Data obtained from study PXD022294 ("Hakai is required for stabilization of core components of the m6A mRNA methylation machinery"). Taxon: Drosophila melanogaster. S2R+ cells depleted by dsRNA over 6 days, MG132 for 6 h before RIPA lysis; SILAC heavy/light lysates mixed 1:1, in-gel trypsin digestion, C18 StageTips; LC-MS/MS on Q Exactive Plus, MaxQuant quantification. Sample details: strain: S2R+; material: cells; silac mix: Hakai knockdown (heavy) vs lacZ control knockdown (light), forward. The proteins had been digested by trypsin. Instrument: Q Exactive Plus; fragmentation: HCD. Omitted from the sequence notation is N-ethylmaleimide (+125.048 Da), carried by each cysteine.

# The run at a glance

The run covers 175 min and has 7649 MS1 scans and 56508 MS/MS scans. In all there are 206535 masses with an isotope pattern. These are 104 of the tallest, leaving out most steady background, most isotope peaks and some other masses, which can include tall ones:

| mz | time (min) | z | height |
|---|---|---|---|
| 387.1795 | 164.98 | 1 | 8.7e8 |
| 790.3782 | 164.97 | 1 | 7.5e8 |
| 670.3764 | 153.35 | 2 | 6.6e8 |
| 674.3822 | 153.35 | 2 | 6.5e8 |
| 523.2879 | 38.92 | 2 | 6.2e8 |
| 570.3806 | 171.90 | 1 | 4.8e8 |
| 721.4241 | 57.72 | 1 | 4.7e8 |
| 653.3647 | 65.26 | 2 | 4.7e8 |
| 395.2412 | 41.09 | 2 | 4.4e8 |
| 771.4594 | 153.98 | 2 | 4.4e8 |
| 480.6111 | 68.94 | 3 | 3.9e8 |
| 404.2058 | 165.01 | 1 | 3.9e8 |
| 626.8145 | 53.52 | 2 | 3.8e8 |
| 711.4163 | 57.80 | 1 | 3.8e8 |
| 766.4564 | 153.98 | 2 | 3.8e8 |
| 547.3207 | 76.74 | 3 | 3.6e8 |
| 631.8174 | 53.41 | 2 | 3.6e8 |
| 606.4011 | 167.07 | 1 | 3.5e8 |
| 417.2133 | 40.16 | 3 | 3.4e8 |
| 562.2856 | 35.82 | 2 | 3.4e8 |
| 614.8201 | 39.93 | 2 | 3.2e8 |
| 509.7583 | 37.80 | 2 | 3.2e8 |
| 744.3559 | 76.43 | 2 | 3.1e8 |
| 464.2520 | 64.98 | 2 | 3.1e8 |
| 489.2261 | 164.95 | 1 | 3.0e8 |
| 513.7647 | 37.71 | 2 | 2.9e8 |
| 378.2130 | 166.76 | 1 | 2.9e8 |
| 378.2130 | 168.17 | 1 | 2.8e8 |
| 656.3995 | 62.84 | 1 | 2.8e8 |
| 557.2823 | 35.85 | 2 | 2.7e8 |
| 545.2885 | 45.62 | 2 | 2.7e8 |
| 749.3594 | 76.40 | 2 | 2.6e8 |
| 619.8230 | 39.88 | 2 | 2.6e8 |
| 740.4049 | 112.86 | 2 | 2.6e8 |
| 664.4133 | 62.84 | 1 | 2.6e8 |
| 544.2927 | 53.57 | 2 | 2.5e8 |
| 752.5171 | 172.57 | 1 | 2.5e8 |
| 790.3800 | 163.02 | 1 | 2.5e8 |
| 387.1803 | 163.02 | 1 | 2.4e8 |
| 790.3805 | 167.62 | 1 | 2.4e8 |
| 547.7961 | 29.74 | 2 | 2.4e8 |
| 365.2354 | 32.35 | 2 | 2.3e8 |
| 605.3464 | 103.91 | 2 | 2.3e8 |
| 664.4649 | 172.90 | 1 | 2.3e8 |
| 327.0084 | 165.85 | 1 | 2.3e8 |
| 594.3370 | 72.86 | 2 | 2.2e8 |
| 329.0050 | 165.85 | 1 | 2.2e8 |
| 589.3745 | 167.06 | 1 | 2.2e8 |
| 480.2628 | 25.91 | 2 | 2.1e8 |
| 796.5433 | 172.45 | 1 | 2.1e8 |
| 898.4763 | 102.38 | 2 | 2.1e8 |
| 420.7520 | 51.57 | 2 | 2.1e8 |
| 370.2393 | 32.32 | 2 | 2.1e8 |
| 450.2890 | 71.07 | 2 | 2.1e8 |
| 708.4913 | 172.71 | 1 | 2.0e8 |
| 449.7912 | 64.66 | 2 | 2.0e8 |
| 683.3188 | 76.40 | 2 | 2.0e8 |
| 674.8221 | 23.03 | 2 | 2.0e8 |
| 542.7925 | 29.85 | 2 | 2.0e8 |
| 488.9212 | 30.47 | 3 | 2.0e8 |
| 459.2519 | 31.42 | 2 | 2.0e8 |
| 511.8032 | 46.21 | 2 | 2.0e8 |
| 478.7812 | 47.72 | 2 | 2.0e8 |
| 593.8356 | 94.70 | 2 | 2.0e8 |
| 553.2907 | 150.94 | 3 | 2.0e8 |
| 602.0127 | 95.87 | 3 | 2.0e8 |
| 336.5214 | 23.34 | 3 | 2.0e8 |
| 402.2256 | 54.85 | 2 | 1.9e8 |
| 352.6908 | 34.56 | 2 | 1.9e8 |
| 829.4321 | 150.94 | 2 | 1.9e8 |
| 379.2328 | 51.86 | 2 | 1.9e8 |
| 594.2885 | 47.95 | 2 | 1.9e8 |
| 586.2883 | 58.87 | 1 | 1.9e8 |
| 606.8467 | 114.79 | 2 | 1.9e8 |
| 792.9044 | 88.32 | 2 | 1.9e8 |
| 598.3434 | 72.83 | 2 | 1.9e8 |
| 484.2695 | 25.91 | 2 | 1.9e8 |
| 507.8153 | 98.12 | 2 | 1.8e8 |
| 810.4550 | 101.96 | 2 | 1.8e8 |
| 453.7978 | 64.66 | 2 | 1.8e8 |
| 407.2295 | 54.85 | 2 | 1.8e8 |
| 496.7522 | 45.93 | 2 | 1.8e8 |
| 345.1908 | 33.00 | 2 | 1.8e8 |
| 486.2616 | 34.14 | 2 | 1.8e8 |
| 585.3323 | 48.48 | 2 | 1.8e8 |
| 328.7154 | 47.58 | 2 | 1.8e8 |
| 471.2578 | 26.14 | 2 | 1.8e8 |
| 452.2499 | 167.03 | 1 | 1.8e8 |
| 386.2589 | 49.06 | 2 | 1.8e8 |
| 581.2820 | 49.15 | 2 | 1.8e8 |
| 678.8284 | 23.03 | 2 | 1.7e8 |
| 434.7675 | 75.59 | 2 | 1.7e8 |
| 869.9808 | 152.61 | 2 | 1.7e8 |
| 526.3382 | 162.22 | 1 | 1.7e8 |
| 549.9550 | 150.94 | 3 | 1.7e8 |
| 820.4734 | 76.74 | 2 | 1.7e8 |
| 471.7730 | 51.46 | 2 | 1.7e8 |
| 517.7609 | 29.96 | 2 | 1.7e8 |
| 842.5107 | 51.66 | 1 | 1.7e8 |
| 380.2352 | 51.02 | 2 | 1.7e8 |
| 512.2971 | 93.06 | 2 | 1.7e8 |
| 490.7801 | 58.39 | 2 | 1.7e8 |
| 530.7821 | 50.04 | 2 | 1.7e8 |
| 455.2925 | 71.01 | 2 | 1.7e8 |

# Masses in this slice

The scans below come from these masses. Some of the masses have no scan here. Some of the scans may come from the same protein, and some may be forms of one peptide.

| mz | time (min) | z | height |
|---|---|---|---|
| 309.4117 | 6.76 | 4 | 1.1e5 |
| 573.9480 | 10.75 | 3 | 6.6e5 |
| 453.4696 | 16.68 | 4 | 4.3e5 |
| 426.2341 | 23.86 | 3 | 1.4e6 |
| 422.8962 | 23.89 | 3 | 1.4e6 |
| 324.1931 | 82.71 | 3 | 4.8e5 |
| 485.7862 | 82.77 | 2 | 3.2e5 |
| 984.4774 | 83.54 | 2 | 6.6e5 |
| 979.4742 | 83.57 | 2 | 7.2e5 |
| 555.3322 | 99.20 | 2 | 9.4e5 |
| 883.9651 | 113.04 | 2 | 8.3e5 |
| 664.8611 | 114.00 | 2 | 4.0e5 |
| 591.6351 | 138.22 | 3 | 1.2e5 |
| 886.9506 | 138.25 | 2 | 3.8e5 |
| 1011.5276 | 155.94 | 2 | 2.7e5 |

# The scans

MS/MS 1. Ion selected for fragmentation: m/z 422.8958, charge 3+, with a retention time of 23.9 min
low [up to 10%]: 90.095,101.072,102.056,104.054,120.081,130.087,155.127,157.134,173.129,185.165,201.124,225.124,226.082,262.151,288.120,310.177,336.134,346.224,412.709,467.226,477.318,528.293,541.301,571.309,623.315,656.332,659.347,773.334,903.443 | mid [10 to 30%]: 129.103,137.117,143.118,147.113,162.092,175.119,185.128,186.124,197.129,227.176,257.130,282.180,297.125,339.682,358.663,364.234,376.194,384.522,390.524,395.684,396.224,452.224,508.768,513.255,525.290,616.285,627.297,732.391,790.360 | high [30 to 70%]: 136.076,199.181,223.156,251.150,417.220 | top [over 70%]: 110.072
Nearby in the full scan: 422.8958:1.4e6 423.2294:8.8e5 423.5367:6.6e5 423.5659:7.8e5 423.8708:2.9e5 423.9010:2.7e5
Leading candidate: HLIIYNHNSR
Assignment confidence: 99%
Alternative assignments: none in contention
What each peak is:
| m/z | ion |
|---|---|
| 110.072 | Imm-H |
| 136.076 | Imm-Y |
| 175.119 | y1 |
| 199.181 | internal-LI-CO |
| 223.156 | a2 |
| 227.176 | internal-LI |
| 251.150 | b2 |
| 257.130 | y4 2+ |
| 262.151 | y2 |
| 346.224 | b3-H2O |
| 364.234 | b3 |
| 376.194 | y3 |
| 395.684 | y6 2+ |
| 417.220 | precursor-NH3 3+ |
| 452.224 | y7 2+ |
| 477.318 | b4 |
| 508.768 | y8 2+ |
| 513.255 | y4 |
| 627.297 | y5 |
| 773.334 | y6-NH3 |
| 790.360 | y6 |
| 903.443 | y7 |

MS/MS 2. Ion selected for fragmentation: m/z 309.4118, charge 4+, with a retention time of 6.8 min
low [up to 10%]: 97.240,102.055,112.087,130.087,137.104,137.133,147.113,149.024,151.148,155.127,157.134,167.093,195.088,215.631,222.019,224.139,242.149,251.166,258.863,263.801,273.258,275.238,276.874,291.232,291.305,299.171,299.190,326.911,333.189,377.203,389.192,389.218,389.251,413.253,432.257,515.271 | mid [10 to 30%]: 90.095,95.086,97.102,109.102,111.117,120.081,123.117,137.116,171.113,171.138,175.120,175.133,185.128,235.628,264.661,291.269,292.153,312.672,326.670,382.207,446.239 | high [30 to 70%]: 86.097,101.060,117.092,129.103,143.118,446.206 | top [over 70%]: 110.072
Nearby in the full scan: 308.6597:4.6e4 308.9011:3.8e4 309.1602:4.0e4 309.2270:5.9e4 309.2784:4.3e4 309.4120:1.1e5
Leading candidate: R[+10.0083]GPHGHHGFGR[+10.0083]
Assignment confidence: 90%
Alternative assignments: none in contention
What each peak is:
| m/z | ion |
|---|---|
| 110.072 | Imm-H |
| 120.081 | Imm-F |
| 185.128 | y1 |
| 224.139 | b2 |
| 242.149 | y2 |
| 263.801 | b7 3+ |
| 292.153 | y5 2+ |
| 326.670 | b6 2+ |
| 389.192 | y7 2+ |
| 389.218 | y3 |
| 446.239 | y4 |
| 515.271 | b5 |

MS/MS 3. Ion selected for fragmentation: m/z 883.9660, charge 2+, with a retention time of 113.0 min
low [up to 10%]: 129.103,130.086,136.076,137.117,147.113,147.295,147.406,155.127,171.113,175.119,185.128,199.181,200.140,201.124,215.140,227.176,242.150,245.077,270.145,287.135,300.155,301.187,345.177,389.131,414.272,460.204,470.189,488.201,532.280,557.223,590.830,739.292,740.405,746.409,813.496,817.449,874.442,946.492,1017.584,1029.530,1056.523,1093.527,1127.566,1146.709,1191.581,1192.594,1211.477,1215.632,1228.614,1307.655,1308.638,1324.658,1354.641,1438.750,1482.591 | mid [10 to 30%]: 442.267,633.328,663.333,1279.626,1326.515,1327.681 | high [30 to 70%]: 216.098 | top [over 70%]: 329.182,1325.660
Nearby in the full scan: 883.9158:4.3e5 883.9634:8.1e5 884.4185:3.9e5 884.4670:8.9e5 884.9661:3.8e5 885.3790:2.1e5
Leading candidate: SQLIPTASNNLADWTK[+8.0142]
Assignment confidence: 99%
Alternative assignments: none in contention
What each peak is:
| m/z | ion |
|---|---|
| 137.117 | y1-H2O |
| 155.127 | y1 |
| 185.128 | internal-LA |
| 199.181 | internal-LI-CO |
| 216.098 | b2 |
| 227.176 | internal-LI |
| 242.150 | internal-QL |
| 270.145 | internal-PTA |
| 300.155 | internal-LAD |
| 301.187 | a3 |
| 329.182 | b3 |
| 414.272 | a4 |
| 442.267 | b4 |
| 663.333 | y12 2+ |
| 1056.523 | y9 |
| 1127.566 | y10 |
| 1228.614 | y11 |
| 1307.655 | b13-H2O |
| 1308.638 | b13-NH3 |
| 1438.750 | y13 |

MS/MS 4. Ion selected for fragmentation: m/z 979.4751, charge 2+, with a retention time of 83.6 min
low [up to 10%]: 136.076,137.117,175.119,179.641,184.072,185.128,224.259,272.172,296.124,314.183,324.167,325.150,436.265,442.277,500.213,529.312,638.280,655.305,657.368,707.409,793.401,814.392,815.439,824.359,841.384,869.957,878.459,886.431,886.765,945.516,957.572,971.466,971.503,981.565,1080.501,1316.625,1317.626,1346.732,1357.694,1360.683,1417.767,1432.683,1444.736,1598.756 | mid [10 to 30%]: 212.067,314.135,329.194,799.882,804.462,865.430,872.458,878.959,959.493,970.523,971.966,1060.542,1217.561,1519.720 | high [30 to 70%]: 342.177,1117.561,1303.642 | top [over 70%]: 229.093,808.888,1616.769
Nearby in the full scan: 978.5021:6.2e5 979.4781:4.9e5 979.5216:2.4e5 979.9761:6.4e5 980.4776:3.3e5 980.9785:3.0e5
Leading candidate: NNLPSEWGTSGGTQSLGPR
Assignment confidence: 99%
Alternative assignments: none in contention
What each peak is:
| m/z | ion |
|---|---|
| 175.119 | y1 |
| 212.067 | b2-NH3 |
| 229.093 | b2 |
| 272.172 | y2 |
| 296.124 | internal-PSE-H2O |
| 314.135 | internal-PSE |
| 314.183 | a3 |
| 324.167 | b3-H2O |
| 325.150 | b3-NH3 |
| 329.194 | y3 |
| 342.177 | b3 |
| 442.277 | y4 |
| 500.213 | internal-PSEW |
| 529.312 | y5 |
| 638.280 | b6-NH3 |
| 655.305 | b6 |
| 657.368 | y6 |
| 799.882 | y16-H2O 2+ |
| 808.888 | y16 2+ |
| 815.439 | y8 |
| 824.359 | b7-NH3 |
| 841.384 | b7 |
| 865.430 | y17 2+ |
| 872.458 | y9 |
| 959.493 | y10 |
| 1060.542 | y11 |
| 1117.561 | y12 |
| 1303.642 | y13 |
| 1432.683 | y14 |
| 1519.720 | y15 |
| 1598.756 | y16-H2O |
| 1616.769 | y16 |

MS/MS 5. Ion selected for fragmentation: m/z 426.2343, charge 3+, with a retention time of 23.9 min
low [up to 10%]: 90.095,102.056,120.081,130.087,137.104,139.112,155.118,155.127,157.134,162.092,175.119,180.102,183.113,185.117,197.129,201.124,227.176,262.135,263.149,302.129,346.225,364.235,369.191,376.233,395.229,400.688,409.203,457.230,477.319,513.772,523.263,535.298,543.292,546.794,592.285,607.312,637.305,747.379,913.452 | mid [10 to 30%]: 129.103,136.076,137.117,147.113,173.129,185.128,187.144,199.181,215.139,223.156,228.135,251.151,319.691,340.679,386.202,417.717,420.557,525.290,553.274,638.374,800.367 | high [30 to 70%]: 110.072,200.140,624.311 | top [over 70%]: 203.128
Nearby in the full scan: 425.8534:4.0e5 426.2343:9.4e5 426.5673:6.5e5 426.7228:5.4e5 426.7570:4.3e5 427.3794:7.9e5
Relative to scan 1, this peptide measures about 10.02 Da heavier. Shared peaks include scan 1's b2, b3 and b4. Moved by the same mass, divided by the ion's charge: that scan's y3 to 386.202, y4 to 523.263, y4 2+ to 262.135, y5 to 637.305, y6 to 800.367.
Leading candidate: HLIIYNHNSR[+10.0083]
Assignment confidence: 99%
Alternative assignments: none in contention
What each peak is:
| m/z | ion |
|---|---|
| 110.072 | Imm-H |
| 136.076 | Imm-Y |
| 185.128 | y1 |
| 223.156 | a2 |
| 251.151 | b2 |
| 262.135 | y4 2+ |
| 346.225 | b3-H2O |
| 364.235 | b3 |
| 386.202 | y3 |
| 400.688 | y6 2+ |
| 420.557 | precursor-NH3 3+ |
| 457.230 | y7 2+ |
| 477.319 | b4 |
| 513.772 | y8 2+ |
| 523.263 | y4 |
| 637.305 | y5 |
| 800.367 | y6 |
| 913.452 | y7 |

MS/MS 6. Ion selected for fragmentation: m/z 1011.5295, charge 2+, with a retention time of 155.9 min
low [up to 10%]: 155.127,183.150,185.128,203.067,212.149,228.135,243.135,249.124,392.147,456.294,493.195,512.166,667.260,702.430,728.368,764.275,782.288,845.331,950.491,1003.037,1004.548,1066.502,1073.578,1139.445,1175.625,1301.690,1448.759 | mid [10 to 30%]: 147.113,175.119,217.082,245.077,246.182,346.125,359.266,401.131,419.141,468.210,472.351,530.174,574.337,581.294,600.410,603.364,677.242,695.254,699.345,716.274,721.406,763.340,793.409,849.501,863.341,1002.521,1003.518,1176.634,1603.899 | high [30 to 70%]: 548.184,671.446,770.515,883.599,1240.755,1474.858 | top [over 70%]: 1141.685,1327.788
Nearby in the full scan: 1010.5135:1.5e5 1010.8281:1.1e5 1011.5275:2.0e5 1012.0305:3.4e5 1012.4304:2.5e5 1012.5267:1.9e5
Leading candidate: SDTDEFSVEELVAQLLVK
Assignment confidence: 90%
Alternative assignments: none in contention
What each peak is:
| m/z | ion |
|---|---|
| 147.113 | y1 |
| 203.067 | b2 |
| 217.082 | internal-DT |
| 243.135 | internal-EL |
| 245.077 | internal-DE |
| 246.182 | y2 |
| 346.125 | internal-TDE |
| 359.266 | y3 |
| 392.147 | internal-DEF |
| 401.131 | b4-H2O |
| 419.141 | b4 |
| 472.351 | y4 |
| 493.195 | internal-TDEF |
| 530.174 | b5-H2O |
| 548.184 | b5 |
| 600.410 | y5 |
| 667.260 | a6 |
| 671.446 | y6 |
| 677.242 | b6-H2O |
| 695.254 | b6 |
| 764.275 | b7-H2O |
| 770.515 | y7 |
| 782.288 | b7 |
| 863.341 | b8-H2O |
| 883.599 | y8 |
| 1002.521 | precursor-H2O 2+ |
| 1139.445 | b10 |
| 1141.685 | y10 |
| 1240.755 | y11 |
| 1327.788 | y12 |
| 1474.858 | y13 |
| 1603.899 | y14 |

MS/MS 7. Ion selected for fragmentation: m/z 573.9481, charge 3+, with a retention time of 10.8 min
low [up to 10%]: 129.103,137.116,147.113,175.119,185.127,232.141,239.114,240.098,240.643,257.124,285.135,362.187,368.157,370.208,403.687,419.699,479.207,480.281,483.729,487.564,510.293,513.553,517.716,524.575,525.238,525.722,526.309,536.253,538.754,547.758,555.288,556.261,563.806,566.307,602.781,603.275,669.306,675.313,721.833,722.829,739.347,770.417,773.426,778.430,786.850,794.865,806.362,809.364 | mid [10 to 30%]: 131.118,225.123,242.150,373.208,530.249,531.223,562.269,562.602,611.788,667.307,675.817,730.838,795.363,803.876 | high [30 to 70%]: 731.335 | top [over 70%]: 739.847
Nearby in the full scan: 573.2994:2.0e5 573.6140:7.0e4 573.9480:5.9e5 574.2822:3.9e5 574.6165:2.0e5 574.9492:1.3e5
Leading candidate: LQQQQQQDQDR[+10.0083]ER[+10.0083]
Assignment confidence: 99%
Alternative assignments: none in contention
What each peak is:
| m/z | ion |
|---|---|
| 185.127 | y1 |
| 225.123 | b2-NH3 |
| 240.643 | y3 2+ |
| 242.150 | b2 |
| 257.124 | internal-QQ |
| 362.187 | y5 2+ |
| 370.208 | b3 |
| 419.699 | y6 2+ |
| 480.281 | y3 |
| 483.729 | y7 2+ |
| 536.253 | y12 3+ |
| 538.754 | y8-H2O 2+ |
| 547.758 | y8 2+ |
| 602.781 | y9-H2O 2+ |
| 603.275 | y9-NH3 2+ |
| 611.788 | y9 2+ |
| 667.307 | y10-NH3 2+ |
| 675.817 | y10 2+ |
| 730.838 | y11-H2O 2+ |
| 731.335 | y11-NH3 2+ |
| 739.847 | y11 2+ |
| 794.865 | y12-H2O 2+ |
| 795.363 | y12-NH3 2+ |
| 803.876 | y12 2+ |

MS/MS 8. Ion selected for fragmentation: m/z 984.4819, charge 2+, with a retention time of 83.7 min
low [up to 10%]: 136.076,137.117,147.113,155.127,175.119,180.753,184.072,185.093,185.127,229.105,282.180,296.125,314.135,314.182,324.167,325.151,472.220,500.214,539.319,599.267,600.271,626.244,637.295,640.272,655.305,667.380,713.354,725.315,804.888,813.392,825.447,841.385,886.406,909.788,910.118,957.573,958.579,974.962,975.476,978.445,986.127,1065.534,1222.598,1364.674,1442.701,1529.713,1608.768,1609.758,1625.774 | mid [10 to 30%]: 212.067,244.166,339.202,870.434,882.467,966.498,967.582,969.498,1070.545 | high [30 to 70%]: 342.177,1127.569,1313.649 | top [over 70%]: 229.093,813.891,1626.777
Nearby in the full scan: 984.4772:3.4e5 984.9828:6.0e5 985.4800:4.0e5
Relative to scan 4, the neutral mass is about 10.01 Da heavier. Shared peaks include scan 4's b2, b3, b6 and b7. Shifted by that mass: scan 4's y1 to 185.127, y2 to 282.180, y3 to 339.202, y5 to 539.319, y6 to 667.380.
Leading candidate: NNLPSEWGTSGGTQSLGPR[+10.0083]
Assignment confidence: 99%
Alternative assignments: none in contention
What each peak is:
| m/z | ion |
|---|---|
| 185.093 | internal-PS |
| 185.127 | y1 |
| 212.067 | b2-NH3 |
| 229.093 | b2 |
| 282.180 | y2 |
| 296.125 | internal-PSE-H2O |
| 314.135 | internal-PSE |
| 314.182 | a3 |
| 324.167 | b3-H2O |
| 325.151 | b3-NH3 |
| 339.202 | y3 |
| 342.177 | b3 |
| 500.214 | internal-PSEW |
| 539.319 | y5 |
| 637.295 | b6-H2O |
| 655.305 | b6 |
| 667.380 | y6 |
| 804.888 | y16-H2O 2+ |
| 813.392 | a7 |
| 813.891 | y16 2+ |
| 825.447 | y8 |
| 841.385 | b7 |
| 870.434 | y17 2+ |
| 882.467 | y9 |
| 969.498 | y10 |
| 975.476 | precursor-H2O 2+ |
| 1070.545 | y11 |
| 1127.569 | y12 |
| 1313.649 | y13 |
| 1442.701 | y14 |
| 1529.713 | y15 |
| 1608.768 | y16-H2O |
| 1609.758 | y16-NH3 |
| 1626.777 | y16 |

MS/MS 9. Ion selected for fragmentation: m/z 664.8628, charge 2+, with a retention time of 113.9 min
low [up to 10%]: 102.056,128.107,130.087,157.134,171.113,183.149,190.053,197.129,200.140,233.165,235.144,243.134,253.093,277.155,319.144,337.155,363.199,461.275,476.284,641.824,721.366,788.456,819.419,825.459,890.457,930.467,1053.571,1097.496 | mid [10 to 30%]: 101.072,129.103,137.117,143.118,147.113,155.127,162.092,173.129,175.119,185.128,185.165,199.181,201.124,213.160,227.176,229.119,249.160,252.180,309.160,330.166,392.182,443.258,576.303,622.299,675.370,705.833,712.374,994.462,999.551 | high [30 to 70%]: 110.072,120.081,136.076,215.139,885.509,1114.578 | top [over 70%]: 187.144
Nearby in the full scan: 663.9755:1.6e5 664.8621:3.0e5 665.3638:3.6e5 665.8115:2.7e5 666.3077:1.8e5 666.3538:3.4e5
Leading candidate: TIDNPIVDLYR[+10.0083]
Assignment confidence: 99%
Alternative assignments: none in contention
What each peak is:
| m/z | ion |
|---|---|
| 136.076 | Imm-Y |
| 185.128 | y1 |
| 187.144 | a2 |
| 197.129 | b2-H2O |
| 215.139 | b2 |
| 330.166 | b3 |
| 392.182 | internal-DLY |
| 443.258 | y7 2+ |
| 461.275 | y3 |
| 576.303 | y4 |
| 675.370 | y5 |
| 788.456 | y6 |
| 885.509 | y7 |
| 999.551 | y8 |
| 1114.578 | y9 |

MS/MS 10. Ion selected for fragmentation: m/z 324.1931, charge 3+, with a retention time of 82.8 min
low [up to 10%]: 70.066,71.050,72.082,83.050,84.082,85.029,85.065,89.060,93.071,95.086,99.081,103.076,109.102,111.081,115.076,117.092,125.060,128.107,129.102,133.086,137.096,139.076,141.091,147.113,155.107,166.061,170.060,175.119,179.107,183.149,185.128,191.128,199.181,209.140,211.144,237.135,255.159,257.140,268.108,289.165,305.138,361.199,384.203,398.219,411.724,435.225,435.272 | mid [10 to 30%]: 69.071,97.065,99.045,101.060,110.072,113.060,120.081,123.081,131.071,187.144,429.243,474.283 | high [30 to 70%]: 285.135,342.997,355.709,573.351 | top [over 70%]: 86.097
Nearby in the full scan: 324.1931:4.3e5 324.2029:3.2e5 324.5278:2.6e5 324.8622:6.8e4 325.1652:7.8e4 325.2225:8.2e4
Leading candidate: IFHVLWR
Assignment confidence: 98%
Alternative assignments: none in contention
What each peak is:
| m/z | ion |
|---|---|
| 72.082 | Imm-V |
| 86.097 | Imm-L/I |
| 110.072 | Imm-H |
| 120.081 | Imm-F |
| 175.119 | y1 |
| 355.709 | y5 2+ |
| 361.199 | y2 |
| 384.203 | internal-FHV |
| 398.219 | b3 |
| 429.243 | y6 2+ |
| 474.283 | y3 |
| 573.351 | y4 |

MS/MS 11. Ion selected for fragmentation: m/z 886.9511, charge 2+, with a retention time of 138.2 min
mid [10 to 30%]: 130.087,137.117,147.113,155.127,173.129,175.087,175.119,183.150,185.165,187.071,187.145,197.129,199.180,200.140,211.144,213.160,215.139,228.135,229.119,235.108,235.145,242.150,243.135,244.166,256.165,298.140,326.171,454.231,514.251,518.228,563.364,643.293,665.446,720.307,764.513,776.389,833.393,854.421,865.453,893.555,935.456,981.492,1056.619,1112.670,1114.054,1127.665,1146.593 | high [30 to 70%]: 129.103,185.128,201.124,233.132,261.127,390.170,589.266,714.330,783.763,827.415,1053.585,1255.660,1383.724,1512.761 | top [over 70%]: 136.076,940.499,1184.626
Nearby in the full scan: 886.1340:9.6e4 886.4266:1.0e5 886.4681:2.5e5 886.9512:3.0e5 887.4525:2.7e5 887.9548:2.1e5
Leading candidate: M[+15.9949]LEQAMILLAEEEAR[+10.0083]
Assignment confidence: 90%
Alternative assignments: none in contention
What each peak is:
| m/z | ion |
|---|---|
| 185.128 | y1 |
| 197.129 | b2-CH4SO |
| 215.139 | internal-LE-CO |
| 233.132 | a2 |
| 243.135 | internal-LE |
| 256.165 | y2 |
| 261.127 | b2 |
| 326.171 | b3-CH4SO |
| 390.170 | b3 |
| 454.231 | b4-CH4SO |
| 514.251 | y4 |
| 518.228 | b4 |
| 589.266 | b5 |
| 643.293 | y5 |
| 714.330 | y6 |
| 720.307 | b6 |
| 827.415 | y7 |
| 833.393 | b7 |
| 940.499 | y8 |
| 1053.585 | y9 |
| 1184.626 | y10 |
| 1255.660 | y11 |
| 1383.724 | y12 |
| 1512.761 | y13 |

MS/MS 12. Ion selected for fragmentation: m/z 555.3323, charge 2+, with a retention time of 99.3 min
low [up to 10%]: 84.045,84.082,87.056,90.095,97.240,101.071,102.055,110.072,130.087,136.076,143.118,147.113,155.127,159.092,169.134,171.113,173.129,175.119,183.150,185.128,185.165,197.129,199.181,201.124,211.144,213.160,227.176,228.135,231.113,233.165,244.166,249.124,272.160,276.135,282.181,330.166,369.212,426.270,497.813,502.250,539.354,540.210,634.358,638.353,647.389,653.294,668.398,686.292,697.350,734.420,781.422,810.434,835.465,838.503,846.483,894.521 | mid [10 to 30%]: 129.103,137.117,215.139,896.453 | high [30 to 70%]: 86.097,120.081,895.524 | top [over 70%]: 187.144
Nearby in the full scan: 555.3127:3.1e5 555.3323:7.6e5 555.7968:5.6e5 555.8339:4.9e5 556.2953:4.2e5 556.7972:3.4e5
Leading candidate: TLGGLEIQLR[+10.0083]
Assignment confidence: 99%
Alternative assignments: none in contention
What each peak is:
| m/z | ion |
|---|---|
| 84.045 | Imm-E-H2O |
| 86.097 | Imm-L/I |
| 101.071 | Imm-Q |
| 102.055 | Imm-E |
| 143.118 | internal-LG-CO |
| 171.113 | internal-LG |
| 185.128 | y1 |
| 187.144 | a2 |
| 197.129 | b2-H2O |
| 215.139 | b2 |
| 228.135 | internal-LGG |
| 244.166 | a3 |
| 272.160 | b3 |
| 426.270 | y3 |
| 539.354 | y4 |
| 668.398 | y5 |
| 838.503 | y7 |
| 895.524 | y8 |

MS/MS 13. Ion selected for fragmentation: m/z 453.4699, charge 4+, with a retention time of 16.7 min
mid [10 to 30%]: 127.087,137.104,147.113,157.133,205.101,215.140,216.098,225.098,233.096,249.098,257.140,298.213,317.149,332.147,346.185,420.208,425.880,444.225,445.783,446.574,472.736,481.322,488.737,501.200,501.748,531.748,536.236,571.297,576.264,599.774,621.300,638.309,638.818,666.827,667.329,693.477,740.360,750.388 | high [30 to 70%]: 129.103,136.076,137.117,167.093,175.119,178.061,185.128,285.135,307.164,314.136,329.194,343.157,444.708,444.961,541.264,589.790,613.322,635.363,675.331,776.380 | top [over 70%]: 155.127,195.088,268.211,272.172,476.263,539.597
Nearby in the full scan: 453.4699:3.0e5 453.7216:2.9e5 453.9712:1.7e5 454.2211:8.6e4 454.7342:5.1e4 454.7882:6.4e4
Leading candidate: GHHFGPPHGHHHFGPR
Assignment confidence: 99%
Alternative assignments: none in contention
What each peak is:
| m/z | ion |
|---|---|
| 167.093 | a2 |
| 175.119 | y1 |
| 195.088 | b2 |
| 257.140 | internal-HF-CO |
| 272.172 | y2 |
| 285.135 | internal-HF |
| 307.164 | y5 2+ |
| 314.136 | b3-H2O |
| 317.149 | b6 2+ |
| 329.194 | y3 |
| 332.147 | b3 |
| 425.880 | y11 3+ |
| 444.225 | y7 2+ |
| 472.736 | y8 2+ |
| 476.263 | y4 |
| 536.236 | b5 |
| 539.597 | y14 3+ |
| 541.264 | y9 2+ |
| 589.790 | y10 2+ |
| 599.774 | b11 2+ |
| 613.322 | y5 |
| 666.827 | y12 2+ |
| 667.329 | y12 2+ isotope |
| 740.360 | y13 2+ |
| 750.388 | y6 |

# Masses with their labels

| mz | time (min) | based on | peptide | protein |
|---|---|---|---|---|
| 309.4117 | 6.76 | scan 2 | R[+10.0083]GPHGHHGFGR[+10.0083] | IP13321p (Q9W4C1) |
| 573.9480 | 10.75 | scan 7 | LQQQQQQDQDR[+10.0083]ER[+10.0083] | IP13321p (Q9W4C1) |
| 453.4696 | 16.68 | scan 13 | GHHFGPPHGHHHFGPR | IP13321p (Q9W4C1) |
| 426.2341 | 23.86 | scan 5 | HLIIYNHNSR[+10.0083] | LD15939p (Q9VCU8) |
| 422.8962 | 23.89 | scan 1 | HLIIYNHNSR | LD15939p (Q9VCU8) |
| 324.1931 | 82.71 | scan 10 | IFHVLWR | LD15939p (Q9VCU8) |
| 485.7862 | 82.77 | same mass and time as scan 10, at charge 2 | IFHVLWR | LD15939p (Q9VCU8) |
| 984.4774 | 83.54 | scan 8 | NNLPSEWGTSGGTQSLGPR[+10.0083] | LD15939p (Q9VCU8) |
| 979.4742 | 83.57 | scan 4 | NNLPSEWGTSGGTQSLGPR | LD15939p (Q9VCU8) |
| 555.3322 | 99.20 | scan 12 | TLGGLEIQLR[+10.0083] | Grp170 |
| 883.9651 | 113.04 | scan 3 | SQLIPTASNNLADWTK[+8.0142] | LD15939p (Q9VCU8) |
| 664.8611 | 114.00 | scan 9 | TIDNPIVDLYR[+10.0083] | Grp170 |
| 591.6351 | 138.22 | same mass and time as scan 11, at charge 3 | M[+15.9949]LEQAMILLAEEEAR[+10.0083] | IP13321p (Q9W4C1) |
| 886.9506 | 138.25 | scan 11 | M[+15.9949]LEQAMILLAEEEAR[+10.0083] | IP13321p (Q9W4C1) |
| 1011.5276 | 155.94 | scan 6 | SDTDEFSVEELVAQLLVK | Grp170 |

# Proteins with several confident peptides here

- Scans 1, 3, 4, 5, 8 and 10: 4 peptides of LD15939p (Dmel\CG6985, Q9VCU8). These scans cover residues 27-45, 59-65, 395-404 and 452-467 of its 501 residues.
- Scans 2, 7, 11 and 13: 4 peptides of IP13321p (Dmel\CG15784, Q9W4C1). These scans cover residues 7-19, 66-80, 174-184 and 409-424 of its 554 residues.
- Scans 6, 9 and 12: 3 peptides of Hypoxia up-regulated protein 1 (Grp170, O46067). These scans cover residues 94-104, 126-143 and 257-266 of its 923 residues.